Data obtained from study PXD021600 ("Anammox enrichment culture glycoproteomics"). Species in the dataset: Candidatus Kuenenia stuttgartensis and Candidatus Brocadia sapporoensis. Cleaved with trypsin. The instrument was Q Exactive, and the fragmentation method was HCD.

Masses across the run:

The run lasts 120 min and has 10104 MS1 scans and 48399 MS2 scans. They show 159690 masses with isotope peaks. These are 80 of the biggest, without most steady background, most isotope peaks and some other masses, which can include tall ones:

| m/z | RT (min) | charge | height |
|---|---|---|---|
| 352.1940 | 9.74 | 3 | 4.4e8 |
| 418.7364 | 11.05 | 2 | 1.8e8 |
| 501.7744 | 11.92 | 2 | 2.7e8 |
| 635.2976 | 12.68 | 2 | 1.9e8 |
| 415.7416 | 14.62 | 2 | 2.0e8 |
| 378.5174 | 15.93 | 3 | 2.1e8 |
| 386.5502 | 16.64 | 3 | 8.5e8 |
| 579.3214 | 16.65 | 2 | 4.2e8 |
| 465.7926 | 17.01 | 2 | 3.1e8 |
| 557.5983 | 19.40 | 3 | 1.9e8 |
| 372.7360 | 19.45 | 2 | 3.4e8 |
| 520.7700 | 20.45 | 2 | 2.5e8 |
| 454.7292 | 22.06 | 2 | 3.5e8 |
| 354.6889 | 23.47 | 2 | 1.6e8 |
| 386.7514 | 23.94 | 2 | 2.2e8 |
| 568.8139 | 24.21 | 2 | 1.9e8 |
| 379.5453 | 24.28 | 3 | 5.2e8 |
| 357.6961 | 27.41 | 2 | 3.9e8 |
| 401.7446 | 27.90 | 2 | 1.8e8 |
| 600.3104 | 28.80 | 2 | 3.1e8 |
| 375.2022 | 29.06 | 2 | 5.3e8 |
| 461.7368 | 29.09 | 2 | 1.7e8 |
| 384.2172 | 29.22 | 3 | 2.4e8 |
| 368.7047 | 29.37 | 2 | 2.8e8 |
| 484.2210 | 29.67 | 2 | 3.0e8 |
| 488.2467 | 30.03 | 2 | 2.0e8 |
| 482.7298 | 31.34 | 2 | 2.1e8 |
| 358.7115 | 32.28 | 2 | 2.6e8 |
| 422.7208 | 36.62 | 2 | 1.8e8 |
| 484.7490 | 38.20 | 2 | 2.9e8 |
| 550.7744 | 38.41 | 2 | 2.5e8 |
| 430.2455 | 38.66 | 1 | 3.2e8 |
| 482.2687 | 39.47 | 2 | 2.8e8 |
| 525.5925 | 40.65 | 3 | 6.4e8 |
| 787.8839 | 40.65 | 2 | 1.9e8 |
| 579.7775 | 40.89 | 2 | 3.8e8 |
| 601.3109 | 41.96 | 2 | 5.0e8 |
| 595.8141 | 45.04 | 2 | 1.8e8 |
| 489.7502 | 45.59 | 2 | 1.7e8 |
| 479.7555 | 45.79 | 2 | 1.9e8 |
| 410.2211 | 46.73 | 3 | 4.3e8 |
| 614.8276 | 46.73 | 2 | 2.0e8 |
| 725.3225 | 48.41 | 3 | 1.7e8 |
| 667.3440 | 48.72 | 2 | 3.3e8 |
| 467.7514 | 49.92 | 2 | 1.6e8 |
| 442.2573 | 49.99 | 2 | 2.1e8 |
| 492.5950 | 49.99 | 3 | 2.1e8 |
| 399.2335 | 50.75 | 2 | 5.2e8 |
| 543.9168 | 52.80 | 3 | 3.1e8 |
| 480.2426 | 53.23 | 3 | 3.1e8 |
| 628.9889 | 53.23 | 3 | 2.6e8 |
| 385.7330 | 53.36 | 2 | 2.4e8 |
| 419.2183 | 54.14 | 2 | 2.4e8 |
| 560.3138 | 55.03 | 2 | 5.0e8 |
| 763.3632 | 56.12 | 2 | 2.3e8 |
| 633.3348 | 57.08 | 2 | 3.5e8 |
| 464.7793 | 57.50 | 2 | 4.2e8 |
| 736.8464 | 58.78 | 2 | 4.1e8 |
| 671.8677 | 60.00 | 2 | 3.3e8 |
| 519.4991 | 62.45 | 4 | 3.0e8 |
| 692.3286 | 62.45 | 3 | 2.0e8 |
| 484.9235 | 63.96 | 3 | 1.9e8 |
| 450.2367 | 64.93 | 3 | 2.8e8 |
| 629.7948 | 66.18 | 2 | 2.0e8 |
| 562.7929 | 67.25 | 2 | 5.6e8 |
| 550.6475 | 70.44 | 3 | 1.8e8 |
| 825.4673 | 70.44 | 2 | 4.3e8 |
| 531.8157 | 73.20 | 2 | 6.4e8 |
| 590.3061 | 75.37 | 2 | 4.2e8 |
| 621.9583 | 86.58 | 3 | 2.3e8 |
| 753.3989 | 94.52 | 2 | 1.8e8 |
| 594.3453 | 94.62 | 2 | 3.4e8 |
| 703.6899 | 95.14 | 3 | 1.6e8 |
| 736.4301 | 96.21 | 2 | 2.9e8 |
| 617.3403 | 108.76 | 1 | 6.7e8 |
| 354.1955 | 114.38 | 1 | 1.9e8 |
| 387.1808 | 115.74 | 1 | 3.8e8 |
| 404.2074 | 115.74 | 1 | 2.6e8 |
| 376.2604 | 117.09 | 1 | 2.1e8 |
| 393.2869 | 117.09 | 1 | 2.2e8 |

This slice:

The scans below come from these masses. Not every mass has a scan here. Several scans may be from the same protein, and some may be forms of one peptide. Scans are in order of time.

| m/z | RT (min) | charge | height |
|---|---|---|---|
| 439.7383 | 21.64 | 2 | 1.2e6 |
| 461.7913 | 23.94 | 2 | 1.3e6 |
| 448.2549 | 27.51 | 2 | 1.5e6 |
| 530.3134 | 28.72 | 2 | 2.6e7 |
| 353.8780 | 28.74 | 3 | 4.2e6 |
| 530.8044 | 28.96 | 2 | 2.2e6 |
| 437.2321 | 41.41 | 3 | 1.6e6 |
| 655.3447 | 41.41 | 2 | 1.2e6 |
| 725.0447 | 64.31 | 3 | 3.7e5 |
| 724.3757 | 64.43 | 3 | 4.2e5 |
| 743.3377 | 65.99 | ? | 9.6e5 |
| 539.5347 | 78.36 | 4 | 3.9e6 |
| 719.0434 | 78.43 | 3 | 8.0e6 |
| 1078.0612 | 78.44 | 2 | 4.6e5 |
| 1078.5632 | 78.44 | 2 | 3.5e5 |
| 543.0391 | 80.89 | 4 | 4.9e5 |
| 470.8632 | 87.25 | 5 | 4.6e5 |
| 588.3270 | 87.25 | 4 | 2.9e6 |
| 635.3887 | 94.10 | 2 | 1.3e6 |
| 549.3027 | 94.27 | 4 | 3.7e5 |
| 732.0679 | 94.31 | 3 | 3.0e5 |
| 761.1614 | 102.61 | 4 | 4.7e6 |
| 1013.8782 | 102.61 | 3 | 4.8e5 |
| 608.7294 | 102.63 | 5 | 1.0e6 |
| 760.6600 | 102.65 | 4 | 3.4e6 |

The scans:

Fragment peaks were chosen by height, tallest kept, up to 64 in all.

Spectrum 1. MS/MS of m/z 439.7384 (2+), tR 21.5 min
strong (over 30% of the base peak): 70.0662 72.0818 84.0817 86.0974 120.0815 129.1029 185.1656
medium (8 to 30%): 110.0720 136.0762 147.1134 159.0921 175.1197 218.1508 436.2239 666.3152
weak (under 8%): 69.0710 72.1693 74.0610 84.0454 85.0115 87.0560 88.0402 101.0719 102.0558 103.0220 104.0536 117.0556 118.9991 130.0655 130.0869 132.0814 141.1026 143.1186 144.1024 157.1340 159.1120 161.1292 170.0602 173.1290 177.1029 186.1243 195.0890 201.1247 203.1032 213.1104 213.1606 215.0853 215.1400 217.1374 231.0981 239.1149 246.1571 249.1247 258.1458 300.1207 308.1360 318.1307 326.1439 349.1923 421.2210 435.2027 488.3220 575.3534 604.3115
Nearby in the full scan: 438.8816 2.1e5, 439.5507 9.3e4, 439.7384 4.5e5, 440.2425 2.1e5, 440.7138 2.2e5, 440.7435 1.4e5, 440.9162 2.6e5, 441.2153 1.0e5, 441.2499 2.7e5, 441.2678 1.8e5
Candidate sequences: none found

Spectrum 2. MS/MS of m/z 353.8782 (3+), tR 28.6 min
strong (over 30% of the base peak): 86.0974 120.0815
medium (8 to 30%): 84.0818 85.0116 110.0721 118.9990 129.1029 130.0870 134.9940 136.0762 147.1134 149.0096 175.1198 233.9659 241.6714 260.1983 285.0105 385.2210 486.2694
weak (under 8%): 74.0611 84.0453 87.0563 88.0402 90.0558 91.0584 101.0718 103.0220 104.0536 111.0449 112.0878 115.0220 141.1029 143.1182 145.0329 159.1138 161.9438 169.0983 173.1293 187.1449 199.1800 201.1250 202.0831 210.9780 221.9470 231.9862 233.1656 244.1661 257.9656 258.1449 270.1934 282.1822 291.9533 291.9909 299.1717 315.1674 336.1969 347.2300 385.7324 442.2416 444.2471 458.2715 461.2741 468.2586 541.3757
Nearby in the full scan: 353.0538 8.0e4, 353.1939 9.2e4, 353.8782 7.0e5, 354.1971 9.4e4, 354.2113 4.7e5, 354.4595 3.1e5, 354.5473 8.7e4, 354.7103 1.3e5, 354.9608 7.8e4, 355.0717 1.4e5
Candidate sequences:
* RLDTLNSLK (prob. 99%)
Identified fragments: {"y1^2+": 74.0611, "immonium K-NH3": 84.0818, "immonium L/I": 86.0974, "immonium N": 87.0563, "immonium D": 88.0402, "immonium R-NH3": 112.0878, "y1-H2O": 129.1029, "y1-NH3": 130.0870, "y1": 147.1134, "y2": 260.1983, "b2": 270.1934, "int. LNS": 315.1674, "y3": 347.2300, "b3": 385.2210, "y4-NH3": 444.2471, "a4": 458.2715, "y4": 461.2741, "b4-H2O": 468.2586, "b4": 486.2694}

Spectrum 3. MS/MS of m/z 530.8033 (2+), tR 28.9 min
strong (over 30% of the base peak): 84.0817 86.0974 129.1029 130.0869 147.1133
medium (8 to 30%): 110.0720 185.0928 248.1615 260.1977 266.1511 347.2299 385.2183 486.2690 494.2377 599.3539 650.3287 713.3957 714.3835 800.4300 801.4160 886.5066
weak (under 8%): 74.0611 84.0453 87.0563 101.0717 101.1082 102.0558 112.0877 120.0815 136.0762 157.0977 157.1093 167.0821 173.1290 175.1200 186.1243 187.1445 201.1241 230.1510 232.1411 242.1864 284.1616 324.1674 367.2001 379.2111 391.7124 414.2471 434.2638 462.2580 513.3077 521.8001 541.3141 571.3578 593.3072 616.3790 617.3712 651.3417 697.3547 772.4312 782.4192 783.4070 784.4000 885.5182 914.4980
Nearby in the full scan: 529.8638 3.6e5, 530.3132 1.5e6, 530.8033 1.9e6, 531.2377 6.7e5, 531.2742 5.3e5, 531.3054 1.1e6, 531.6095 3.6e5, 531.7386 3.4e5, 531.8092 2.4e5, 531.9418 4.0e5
Relative to scan 2, the neutral mass is about 0.98 Da heavier. Shared peaks include that scan's b3, b4, y1, y2 and y3. Shifted by that mass: scan 2's y4 to 462.2580.
Candidate sequences:
* RLDTLN(+0.98)SLK (prob. 99%)
Identified fragments: {"immonium T": 74.0611, "immonium K-NH3": 84.0817, "immonium L/I": 86.0974, "immonium K": 101.1082, "immonium R-NH3": 112.0877, "y1-H2O": 129.1029, "y1-NH3": 130.0869, "y1": 147.1133, "int. SL-CO": 173.1290, "int. SL": 201.1241, "y2-H2O": 242.1864, "y2": 260.1977, "y3": 347.2299, "b3": 385.2183, "y4": 462.2580, "b4": 486.2690, "parent-H2O^2+": 521.8001, "a5": 571.3578, "b5": 599.3539, "b6-NH3": 697.3547, "b6": 714.3835, "b7-H2O": 783.4070, "b7": 801.4160, "a8": 886.5066, "b8": 914.4980}

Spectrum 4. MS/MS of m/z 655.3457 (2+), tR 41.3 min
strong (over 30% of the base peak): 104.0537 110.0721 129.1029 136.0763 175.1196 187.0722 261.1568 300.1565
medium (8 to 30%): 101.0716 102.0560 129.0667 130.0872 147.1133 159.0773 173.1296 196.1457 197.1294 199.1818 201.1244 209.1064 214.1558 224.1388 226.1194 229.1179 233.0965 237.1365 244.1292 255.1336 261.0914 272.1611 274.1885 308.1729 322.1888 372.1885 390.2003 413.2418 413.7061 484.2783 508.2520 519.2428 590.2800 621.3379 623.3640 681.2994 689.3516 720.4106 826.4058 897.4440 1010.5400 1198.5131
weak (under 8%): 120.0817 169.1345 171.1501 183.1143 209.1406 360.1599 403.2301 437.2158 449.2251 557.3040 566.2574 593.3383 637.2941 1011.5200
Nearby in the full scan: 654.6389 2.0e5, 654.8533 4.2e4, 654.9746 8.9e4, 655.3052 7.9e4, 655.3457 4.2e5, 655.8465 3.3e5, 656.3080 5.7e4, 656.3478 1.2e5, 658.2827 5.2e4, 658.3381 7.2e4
Candidate sequences:
* DALLAHVAEENK (prob. 99%)
Identified fragments: {"immonium E": 102.0560, "immonium H": 110.0721, "y1-H2O": 129.1029, "y1-NH3": 130.0872, "y1": 147.1133, "a2": 159.0773, "b2": 187.0722, "int. HV-CO": 209.1406, "int. HV": 237.1365, "y2-NH3": 244.1292, "y2": 261.1568, "a3": 272.1611, "b3": 300.1565, "int. AHV": 308.1729, "int. LAH": 322.1888, "y3-H2O": 372.1885, "y3": 390.2003, "b4": 413.2418, "y7^2+": 413.7061, "int. HVAE": 437.2158, "y8^2+": 449.2251, "b5": 484.2783, "y4": 519.2428, "y5": 590.2800, "a6": 593.3383, "b6": 621.3379, "y6": 689.3516, "b7": 720.4106, "y7": 826.4058, "y8": 897.4440, "y9": 1010.5400}

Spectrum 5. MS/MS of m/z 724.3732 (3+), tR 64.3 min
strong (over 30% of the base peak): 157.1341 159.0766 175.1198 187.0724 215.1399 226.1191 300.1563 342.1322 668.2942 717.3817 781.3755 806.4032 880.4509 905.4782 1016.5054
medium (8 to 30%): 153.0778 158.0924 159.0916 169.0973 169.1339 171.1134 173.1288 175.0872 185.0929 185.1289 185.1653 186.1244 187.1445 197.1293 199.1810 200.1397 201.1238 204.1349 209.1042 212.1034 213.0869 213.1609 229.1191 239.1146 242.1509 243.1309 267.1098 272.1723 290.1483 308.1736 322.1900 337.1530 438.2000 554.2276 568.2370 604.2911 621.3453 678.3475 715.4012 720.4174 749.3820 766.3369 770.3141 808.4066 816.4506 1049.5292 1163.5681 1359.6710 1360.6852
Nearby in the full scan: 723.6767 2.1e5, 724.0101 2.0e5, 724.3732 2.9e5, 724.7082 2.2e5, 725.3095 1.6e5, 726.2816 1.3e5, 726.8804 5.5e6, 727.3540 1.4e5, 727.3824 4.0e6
Compared with scan 4, this peptide measures about 861.42 Da heavier. Shared peaks include that scan's b2, b3, b6 and b7.
Candidate sequences:
* DALLAHVAEENKVITESM(+15.99)GK (prob. 99%)
Identified fragments: {"a2": 159.0766, "y2-H2O": 186.1244, "b2": 187.0724, "y2": 204.1349, "b3": 300.1563, "int. AHV": 308.1736, "int. LAH": 322.1900, "y4": 438.2000, "y6-CH4SO": 604.2911, "b6": 621.3453, "y6": 668.2942, "y7-CH4SO": 717.3817, "b7": 720.4174, "y7": 781.3755, "y8-CH4SO": 816.4506, "y8": 880.4509, "b10": 1049.5292, "b11": 1163.5681}

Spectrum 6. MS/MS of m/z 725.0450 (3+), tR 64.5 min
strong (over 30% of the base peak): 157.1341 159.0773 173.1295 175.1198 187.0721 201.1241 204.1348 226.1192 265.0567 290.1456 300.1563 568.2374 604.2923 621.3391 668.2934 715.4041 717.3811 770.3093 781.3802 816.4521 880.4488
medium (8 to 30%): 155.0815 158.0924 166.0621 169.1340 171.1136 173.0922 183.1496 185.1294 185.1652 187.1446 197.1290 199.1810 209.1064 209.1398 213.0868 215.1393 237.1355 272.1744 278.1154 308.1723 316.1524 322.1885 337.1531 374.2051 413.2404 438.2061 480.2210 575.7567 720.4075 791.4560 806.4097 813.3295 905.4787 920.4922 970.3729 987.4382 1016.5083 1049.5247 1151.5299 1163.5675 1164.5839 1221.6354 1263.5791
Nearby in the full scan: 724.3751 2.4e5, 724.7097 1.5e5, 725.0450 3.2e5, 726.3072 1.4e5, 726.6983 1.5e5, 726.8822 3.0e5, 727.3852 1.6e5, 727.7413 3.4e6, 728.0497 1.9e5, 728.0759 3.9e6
Candidate sequences:
* DALLAHVAEENKVITESM(+15.99)GK selected as M+2 (prob. 99%)
Identified fragments: {"a2": 159.0773, "b2": 187.0721, "y2": 204.1348, "b3": 300.1563, "int. AHV": 308.1723, "int. LAH": 322.1885, "y4-CH4SO": 374.2051, "b4": 413.2404, "y4": 438.2061, "y6-CH4SO": 604.2923, "b6": 621.3391, "y6": 668.2934, "y7-CH4SO": 717.3811, "b7": 720.4075, "y7": 781.3802, "y8-CH4SO": 816.4521, "y8": 880.4488, "b9": 920.4922, "b10": 1049.5247, "b11": 1163.5675}

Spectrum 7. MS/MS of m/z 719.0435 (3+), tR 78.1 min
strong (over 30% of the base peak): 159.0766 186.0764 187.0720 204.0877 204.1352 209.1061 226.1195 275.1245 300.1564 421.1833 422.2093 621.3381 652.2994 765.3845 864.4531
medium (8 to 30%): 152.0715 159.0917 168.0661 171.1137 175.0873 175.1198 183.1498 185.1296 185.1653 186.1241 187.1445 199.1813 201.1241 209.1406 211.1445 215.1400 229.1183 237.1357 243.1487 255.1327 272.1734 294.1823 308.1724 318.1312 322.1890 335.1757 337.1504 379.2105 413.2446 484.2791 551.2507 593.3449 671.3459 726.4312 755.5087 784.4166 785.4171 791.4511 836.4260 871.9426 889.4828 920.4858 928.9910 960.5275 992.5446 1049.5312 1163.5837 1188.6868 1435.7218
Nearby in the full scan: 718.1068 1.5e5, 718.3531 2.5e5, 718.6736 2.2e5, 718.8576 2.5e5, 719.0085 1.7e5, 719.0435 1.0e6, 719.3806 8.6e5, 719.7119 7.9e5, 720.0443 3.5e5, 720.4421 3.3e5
Compared with scan 5, this peptide measures about 15.99 Da lighter. The peaks in common include scan 5's b2, b3, b6, b10, b11 and y2. Moved by the same mass: scan 5's y4 to 422.2093, y6 to 652.2994, y7 to 765.3845, y8 to 864.4531.
Candidate sequences:
* DALLAHVAEENKVITESMGK (prob. 99%)
Identified fragments: {"a2": 159.0766, "int. VA": 171.1137, "int. AL": 185.1296, "y2-H2O": 186.1241, "b2": 187.0720, "int. IT-CO": 187.1445, "y2": 204.1352, "int. AH": 209.1061, "int. HV-CO": 209.1406, "int. IT": 215.1400, "int. HV": 237.1357, "b3": 300.1564, "int. AHV": 308.1724, "int. TES": 318.1312, "int. LAH": 322.1890, "y3": 335.1757, "int. AHVA": 379.2105, "b4": 413.2446, "y4": 422.2093, "b5": 484.2791, "y5": 551.2507, "a6": 593.3449, "b6": 621.3381, "y6": 652.2994, "y7": 765.3845, "b8": 791.4511, "y15^2+": 836.4260, "y8": 864.4531, "y16^2+": 871.9426, "b9": 920.4858, "y9": 992.5446, "b10": 1049.5312, "b11": 1163.5837, "y13": 1435.7218}

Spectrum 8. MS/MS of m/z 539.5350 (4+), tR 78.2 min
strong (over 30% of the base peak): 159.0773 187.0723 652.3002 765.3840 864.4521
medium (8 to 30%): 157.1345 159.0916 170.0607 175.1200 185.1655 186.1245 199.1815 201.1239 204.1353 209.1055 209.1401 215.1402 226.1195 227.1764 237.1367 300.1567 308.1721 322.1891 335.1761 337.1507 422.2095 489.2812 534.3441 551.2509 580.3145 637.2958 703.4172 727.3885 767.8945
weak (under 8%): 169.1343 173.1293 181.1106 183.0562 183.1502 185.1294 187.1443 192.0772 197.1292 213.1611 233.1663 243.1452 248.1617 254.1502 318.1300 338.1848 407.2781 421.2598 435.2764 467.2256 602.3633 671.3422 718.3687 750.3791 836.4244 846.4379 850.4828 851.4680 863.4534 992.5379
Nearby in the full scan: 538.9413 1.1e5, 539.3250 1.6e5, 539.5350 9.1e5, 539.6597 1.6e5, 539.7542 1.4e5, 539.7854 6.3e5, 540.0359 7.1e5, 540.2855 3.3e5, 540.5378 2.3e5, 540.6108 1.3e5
Same neutral mass as scan 7, in a different charge state and at about the same time. The peaks in common include that scan's y2, y3, y4, y5, y6, y7, y8 and y15^2+.
Candidate sequences:
* DALLAHVAEENKVITESMGK (prob. 99%)
Identified fragments: {"int. AL-CO": 157.1345, "a2": 159.0773, "int. AH-CO": 181.1106, "int. AL": 185.1294, "int. VI-CO": 185.1655, "y2-H2O": 186.1245, "b2": 187.0723, "int. IT-CO": 187.1443, "int. IT-H2O": 197.1292, "int. LL-CO": 199.1815, "y2": 204.1353, "int. AH": 209.1055, "int. HV-CO": 209.1401, "int. VI": 213.1611, "int. IT": 215.1402, "int. LL": 227.1764, "int. HV": 237.1367, "int. NK": 243.1452, "b3": 300.1567, "int. AHV": 308.1721, "int. TES": 318.1300, "int. LAH": 322.1891, "y3": 335.1761, "int. LAHV": 421.2598, "y4": 422.2095, "int. LLAH": 435.2764, "y5": 551.2509, "y6": 652.3002, "y13^2+": 718.3687, "y7": 765.3840, "y14^2+": 767.8945, "y15^2+": 836.4244, "y8-H2O": 846.4379, "y8": 864.4521}

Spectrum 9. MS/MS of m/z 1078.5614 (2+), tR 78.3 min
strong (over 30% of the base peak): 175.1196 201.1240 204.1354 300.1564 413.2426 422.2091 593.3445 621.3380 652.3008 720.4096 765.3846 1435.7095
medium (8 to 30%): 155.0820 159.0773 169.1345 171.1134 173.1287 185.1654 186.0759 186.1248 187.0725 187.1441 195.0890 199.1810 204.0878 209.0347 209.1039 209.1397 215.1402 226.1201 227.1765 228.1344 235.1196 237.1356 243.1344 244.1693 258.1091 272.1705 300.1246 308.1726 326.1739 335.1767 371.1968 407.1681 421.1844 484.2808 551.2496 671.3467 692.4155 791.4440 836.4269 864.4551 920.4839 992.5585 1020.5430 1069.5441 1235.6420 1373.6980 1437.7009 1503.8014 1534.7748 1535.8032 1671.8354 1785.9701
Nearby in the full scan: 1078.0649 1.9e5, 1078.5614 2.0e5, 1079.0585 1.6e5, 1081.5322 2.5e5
Candidate sequences:
* DALLAHVAEENKVITESMGK selected as M+1 (prob. 99%)
Identified fragments: {"a2": 159.0773, "int. VA": 171.1134, "y2-H2O": 186.1248, "b2": 187.0725, "int. IT-CO": 187.1441, "int. LL-CO": 199.1810, "y2": 204.1354, "int. AH": 209.1039, "int. HV-CO": 209.1397, "int. IT": 215.1402, "int. LL": 227.1765, "int. HV": 237.1356, "b3": 300.1564, "int. AHV": 308.1726, "y3": 335.1767, "b4": 413.2426, "y4": 422.2091, "b5": 484.2808, "y5": 551.2496, "a6": 593.3445, "b6": 621.3380, "y6": 652.3008, "a7": 692.4155, "b7": 720.4096, "y7": 765.3846, "b8": 791.4440, "y15^2+": 836.4269, "y8": 864.4551, "b9": 920.4839, "y9": 992.5585, "y19^2+": 1020.5430, "parent-NH3^2+": 1069.5441, "y11": 1235.6420, "b13-NH3": 1373.6980, "y13": 1435.7095, "y14": 1534.7748, "y15": 1671.8354}

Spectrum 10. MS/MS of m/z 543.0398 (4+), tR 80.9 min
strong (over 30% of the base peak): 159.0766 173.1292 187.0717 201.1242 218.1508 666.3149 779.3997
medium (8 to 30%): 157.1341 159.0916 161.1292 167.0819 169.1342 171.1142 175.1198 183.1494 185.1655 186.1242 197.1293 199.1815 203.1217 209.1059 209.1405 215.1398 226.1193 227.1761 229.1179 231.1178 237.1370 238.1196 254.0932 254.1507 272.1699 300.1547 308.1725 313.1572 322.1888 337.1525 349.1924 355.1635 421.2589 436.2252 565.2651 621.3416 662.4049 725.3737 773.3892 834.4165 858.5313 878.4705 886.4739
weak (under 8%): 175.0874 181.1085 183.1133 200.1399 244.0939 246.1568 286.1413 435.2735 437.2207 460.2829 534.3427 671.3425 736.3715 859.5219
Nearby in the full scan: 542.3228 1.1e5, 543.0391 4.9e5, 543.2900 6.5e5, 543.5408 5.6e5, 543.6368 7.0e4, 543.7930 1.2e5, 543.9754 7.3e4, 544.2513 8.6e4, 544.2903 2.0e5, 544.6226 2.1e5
Candidate sequences: no reliable match

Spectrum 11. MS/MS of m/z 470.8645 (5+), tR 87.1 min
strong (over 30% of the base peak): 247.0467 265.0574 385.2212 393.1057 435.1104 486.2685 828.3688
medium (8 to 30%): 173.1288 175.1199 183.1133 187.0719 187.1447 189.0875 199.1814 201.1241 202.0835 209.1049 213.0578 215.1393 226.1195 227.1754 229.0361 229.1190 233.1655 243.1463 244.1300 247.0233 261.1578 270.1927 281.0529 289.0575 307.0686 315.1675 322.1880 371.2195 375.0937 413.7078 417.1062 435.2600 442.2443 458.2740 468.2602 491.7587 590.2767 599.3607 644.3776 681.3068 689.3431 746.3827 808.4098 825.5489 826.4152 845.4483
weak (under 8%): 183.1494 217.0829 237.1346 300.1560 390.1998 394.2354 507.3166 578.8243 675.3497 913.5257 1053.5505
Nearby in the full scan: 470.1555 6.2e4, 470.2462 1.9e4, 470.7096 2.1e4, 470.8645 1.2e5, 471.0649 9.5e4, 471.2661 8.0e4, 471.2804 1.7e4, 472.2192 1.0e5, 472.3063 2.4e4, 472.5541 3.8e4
Compared with scan 4, this peptide measures about 1040.61 Da heavier. The peaks in common include scan 4's y2, y3, y5, y6, y7 and y7^2+.
Candidate sequences:
* RLDTLNSLKDALLAHVAEENK (prob. 99%)
Identified fragments: {"y2-H2O": 243.1463, "y2-NH3": 244.1300, "y2": 261.1578, "b2": 270.1927, "int. DAL": 300.1560, "int. LNS": 315.1675, "int. LAH": 322.1880, "b3": 385.2212, "y3": 390.1998, "y7^2+": 413.7078, "a4": 458.2740, "b4-H2O": 468.2602, "b4": 486.2685, "b10^2+": 578.8243, "y5": 590.2767, "b5": 599.3607, "y6": 689.3431, "y7-H2O": 808.4098, "y7": 826.4152, "b8": 913.5257}

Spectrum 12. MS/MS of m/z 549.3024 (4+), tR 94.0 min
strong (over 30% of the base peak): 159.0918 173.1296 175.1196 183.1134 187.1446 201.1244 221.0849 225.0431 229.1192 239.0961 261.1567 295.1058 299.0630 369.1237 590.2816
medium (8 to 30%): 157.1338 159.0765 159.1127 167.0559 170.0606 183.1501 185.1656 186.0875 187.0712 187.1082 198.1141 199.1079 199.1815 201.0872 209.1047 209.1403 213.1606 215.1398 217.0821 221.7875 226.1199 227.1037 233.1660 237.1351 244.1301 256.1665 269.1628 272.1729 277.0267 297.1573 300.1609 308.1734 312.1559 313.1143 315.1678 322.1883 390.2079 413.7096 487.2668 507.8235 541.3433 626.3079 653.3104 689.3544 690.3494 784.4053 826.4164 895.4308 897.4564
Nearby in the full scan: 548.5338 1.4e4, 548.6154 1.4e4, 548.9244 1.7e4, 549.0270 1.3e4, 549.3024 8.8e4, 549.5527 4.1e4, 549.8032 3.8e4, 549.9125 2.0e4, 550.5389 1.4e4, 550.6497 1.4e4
Compared with scan 11, the neutral mass is about 156.11 Da lighter. The peaks in common include scan 11's y2, y3, y5, y6, y7 and y7^2+. Moved by the same mass: that scan's b3 to 229.1192 (b2 here).
Candidate sequences:
* LDTLNSLKDALLAHVAEENK (prob. 90%)
Identified fragments: {"a2": 201.1244, "b2": 229.1192, "y2-NH3": 244.1301, "y2": 261.1567, "int. LNS-H2O": 297.1573, "int. AHV": 308.1734, "b3-H2O": 312.1559, "int. LNS": 315.1678, "int. LAH": 322.1883, "y3": 390.2079, "y7^2+": 413.7096, "y5": 590.2816, "b6-H2O": 626.3079, "y6": 689.3544, "y7": 826.4164, "y8": 897.4564}

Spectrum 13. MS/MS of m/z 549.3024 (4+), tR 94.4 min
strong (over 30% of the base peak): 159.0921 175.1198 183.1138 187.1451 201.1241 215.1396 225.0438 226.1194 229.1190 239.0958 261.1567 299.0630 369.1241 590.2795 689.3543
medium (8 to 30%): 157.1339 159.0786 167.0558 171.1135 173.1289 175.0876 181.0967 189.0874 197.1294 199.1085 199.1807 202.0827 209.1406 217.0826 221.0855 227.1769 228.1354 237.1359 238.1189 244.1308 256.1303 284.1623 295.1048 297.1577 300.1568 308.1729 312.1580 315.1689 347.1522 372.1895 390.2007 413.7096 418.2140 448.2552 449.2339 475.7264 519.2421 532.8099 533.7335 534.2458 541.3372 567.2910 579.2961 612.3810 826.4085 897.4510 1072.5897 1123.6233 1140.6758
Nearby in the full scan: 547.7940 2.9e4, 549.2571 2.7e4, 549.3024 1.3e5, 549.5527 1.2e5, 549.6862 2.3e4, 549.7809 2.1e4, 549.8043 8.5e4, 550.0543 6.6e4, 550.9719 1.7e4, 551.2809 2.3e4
The same precursor as scan 12 and at about the same time. The peaks in common include that scan's b2, y2, y3, y5, y6, y7, y7^2+ and y8.
Candidate sequences:
* LDTLNSLKDALLAHVAEENK (prob. 90%)
Identified fragments: {"a2": 201.1241, "b2": 229.1190, "y2-NH3": 244.1308, "y2": 261.1567, "int. LNS-H2O": 297.1577, "int. DAL": 300.1568, "int. AHV": 308.1729, "b3-H2O": 312.1580, "int. LNS": 315.1689, "y3-H2O": 372.1895, "y3": 390.2007, "y7^2+": 413.7096, "y4": 519.2421, "y5": 590.2795, "y6": 689.3543, "y7": 826.4085, "y8": 897.4510, "y10": 1123.6233}

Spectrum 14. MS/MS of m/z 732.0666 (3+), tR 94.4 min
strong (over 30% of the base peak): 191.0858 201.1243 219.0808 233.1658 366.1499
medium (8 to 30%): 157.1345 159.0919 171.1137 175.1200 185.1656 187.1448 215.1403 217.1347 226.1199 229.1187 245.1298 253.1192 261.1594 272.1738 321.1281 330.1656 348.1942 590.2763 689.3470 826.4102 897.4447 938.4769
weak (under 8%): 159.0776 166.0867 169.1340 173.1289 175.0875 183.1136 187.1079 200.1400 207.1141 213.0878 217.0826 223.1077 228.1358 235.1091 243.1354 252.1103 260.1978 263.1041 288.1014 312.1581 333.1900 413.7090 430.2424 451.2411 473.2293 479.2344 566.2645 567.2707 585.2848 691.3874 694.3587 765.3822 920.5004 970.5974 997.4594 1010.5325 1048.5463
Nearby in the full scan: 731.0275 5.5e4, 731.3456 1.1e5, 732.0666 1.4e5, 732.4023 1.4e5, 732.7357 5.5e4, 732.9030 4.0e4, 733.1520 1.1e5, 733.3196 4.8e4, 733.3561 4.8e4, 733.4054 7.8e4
Same neutral mass as scan 12, in a different charge state and at about the same time. Recurring here: that scan's b2, y2, y5, y6, y7, y7^2+ and y8.
Candidate sequences:
* LDTLNSLKDALLAHVAEENK (prob. 90%)
Identified fragments: {"a2": 201.1243, "b2": 229.1187, "y2": 261.1594, "b3-H2O": 312.1581, "b3": 330.1656, "y7^2+": 413.7090, "y5": 590.2763, "y6": 689.3470, "y7": 826.4102, "y8": 897.4447, "y9": 1010.5325}

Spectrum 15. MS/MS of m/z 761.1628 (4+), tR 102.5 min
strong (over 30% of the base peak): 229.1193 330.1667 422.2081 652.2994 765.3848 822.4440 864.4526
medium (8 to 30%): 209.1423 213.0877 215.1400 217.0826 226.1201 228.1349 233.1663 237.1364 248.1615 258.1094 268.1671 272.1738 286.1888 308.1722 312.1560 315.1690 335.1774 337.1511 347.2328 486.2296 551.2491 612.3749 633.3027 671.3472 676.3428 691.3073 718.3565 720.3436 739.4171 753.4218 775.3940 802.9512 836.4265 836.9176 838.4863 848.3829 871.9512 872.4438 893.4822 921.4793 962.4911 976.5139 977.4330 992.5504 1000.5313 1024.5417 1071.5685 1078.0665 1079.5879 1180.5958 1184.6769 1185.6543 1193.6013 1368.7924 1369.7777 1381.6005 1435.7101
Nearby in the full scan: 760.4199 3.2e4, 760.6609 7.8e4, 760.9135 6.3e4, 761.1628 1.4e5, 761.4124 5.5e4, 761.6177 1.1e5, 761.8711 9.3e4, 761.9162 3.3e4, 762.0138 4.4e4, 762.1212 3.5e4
Candidate sequences:
* LDTLNSLKDALLAHVAEENKVITESMGK selected as M+2 (prob. 99%)
Identified fragments: {"int. HV-CO": 209.1423, "int. TL": 215.1400, "int. DT": 217.0826, "int. LN": 228.1349, "b2": 229.1193, "int. HV": 237.1364, "int. AHV": 308.1722, "b3-H2O": 312.1560, "int. LNS": 315.1690, "b3": 330.1667, "y3": 335.1774, "y4": 422.2081, "y5": 551.2491, "y6": 652.2994, "y13^2+": 718.3565, "b14^2+": 753.4218, "y7": 765.3848, "b15^2+": 802.9512, "y15^2+": 836.4265, "b16^2+": 838.4863, "y8": 864.4526, "y16^2+": 871.9512, "y18-NH3^2+": 976.5139, "y9": 992.5504, "b9": 1000.5313, "b19^2+": 1024.5417, "b10": 1071.5685, "y20^2+": 1078.0665, "b20-H2O^2+": 1079.5879, "b22-H2O^2+": 1185.6543, "b13": 1368.7924, "y13": 1435.7101}

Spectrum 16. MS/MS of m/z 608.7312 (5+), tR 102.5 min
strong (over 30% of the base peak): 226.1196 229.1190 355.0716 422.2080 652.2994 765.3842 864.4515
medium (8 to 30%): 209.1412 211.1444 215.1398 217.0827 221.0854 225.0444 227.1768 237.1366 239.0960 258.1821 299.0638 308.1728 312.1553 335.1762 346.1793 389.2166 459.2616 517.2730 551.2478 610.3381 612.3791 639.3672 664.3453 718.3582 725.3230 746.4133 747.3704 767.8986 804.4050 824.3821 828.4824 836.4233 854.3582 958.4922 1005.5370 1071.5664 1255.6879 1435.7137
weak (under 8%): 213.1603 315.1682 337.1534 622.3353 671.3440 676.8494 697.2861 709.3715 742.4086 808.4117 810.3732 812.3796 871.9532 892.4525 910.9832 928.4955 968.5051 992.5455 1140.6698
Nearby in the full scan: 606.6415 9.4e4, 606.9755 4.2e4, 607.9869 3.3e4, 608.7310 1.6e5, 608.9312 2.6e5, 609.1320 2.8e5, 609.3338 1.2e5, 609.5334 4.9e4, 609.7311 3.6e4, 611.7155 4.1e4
Compared with scan 12, this peptide measures about 845.44 Da heavier. Shared peaks include scan 12's b2. Shifted by that mass, divided by the ion's charge: that scan's y5 to 1435.7137 (y13 here), y7^2+ to 836.4233 (y15^2+ here).
Candidate sequences:
* LDTLNSLKDALLAHVAEENKVITESMGK (prob. 99%)
Identified fragments: {"int. HV-CO": 209.1412, "int. VI": 213.1603, "int. TL": 215.1398, "int. DT": 217.0827, "int. LL": 227.1768, "b2": 229.1190, "int. HV": 237.1366, "int. AHV": 308.1728, "b3-H2O": 312.1553, "int. LNS": 315.1682, "y3": 335.1762, "y4": 422.2080, "y5": 551.2478, "y6": 652.2994, "y13^2+": 718.3582, "y7-H2O": 747.3704, "y7": 765.3842, "y14^2+": 767.8986, "y15^2+": 836.4233, "y8": 864.4515, "y17^2+": 928.4955, "y9": 992.5455, "b10": 1071.5664, "y13": 1435.7137}

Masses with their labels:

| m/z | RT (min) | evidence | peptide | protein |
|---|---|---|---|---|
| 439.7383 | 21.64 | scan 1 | unassigned | - |
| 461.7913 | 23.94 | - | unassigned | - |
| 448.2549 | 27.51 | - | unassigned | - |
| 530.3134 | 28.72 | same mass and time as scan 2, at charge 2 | RLDTLNSLK | Hemerythrin-like domain-containing protein (Q1Q4G9) |
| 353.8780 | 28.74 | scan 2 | RLDTLNSLK | Hemerythrin-like domain-containing protein (Q1Q4G9) |
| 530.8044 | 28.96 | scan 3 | RLDTLN(+0.98)SLK | Hemerythrin-like domain-containing protein (Q1Q4G9) |
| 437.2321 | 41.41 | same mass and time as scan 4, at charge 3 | DALLAHVAEENK | Hemerythrin-like domain-containing protein (Q1Q4G9) |
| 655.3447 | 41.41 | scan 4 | DALLAHVAEENK | Hemerythrin-like domain-containing protein (Q1Q4G9) |
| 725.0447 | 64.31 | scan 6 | DALLAHVAEENKVITESM(+15.99)GK selected as M+2 | Hemerythrin-like domain-containing protein (Q1Q4G9) |
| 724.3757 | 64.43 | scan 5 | DALLAHVAEENKVITESM(+15.99)GK | Hemerythrin-like domain-containing protein (Q1Q4G9) |
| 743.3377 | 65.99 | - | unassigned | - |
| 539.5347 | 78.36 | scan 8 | DALLAHVAEENKVITESMGK | Hemerythrin-like domain-containing protein (Q1Q4G9) |
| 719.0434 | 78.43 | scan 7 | DALLAHVAEENKVITESMGK | Hemerythrin-like domain-containing protein (Q1Q4G9) |
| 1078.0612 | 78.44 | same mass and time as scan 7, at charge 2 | DALLAHVAEENKVITESMGK | Hemerythrin-like domain-containing protein (Q1Q4G9) |
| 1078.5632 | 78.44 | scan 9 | DALLAHVAEENKVITESMGK selected as M+1 | Hemerythrin-like domain-containing protein (Q1Q4G9) |
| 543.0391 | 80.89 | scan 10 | unassigned | - |
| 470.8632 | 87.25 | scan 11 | RLDTLNSLKDALLAHVAEENK | Hemerythrin-like domain-containing protein (Q1Q4G9) |
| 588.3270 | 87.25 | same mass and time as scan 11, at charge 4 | RLDTLNSLKDALLAHVAEENK | Hemerythrin-like domain-containing protein (Q1Q4G9) |
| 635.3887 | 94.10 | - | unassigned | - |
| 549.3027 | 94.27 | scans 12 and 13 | LDTLNSLKDALLAHVAEENK | Hemerythrin-like domain-containing protein (Q1Q4G9) |
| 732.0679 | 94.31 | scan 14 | LDTLNSLKDALLAHVAEENK | Hemerythrin-like domain-containing protein (Q1Q4G9) |
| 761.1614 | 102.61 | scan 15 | LDTLNSLKDALLAHVAEENKVITESMGK selected as M+2 | Hemerythrin-like domain-containing protein (Q1Q4G9) |
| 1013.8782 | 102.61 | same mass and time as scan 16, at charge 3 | LDTLNSLKDALLAHVAEENKVITESMGK | Hemerythrin-like domain-containing protein (Q1Q4G9) |
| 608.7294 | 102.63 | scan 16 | LDTLNSLKDALLAHVAEENKVITESMGK | Hemerythrin-like domain-containing protein (Q1Q4G9) |
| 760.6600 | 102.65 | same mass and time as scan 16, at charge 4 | LDTLNSLKDALLAHVAEENKVITESMGK | Hemerythrin-like domain-containing protein (Q1Q4G9) |

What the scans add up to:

- Scans 2, 3, 4, 5, 6, 7, 8, 9, 11, 12, 13, 14, 15 and 16: 6 peptides of Hemerythrin-like domain-containing protein (KsCSTR_33310, Q1Q4G9, Kuenenia stuttgartiensis). These scans cover residues 30-58 of its 132 residues.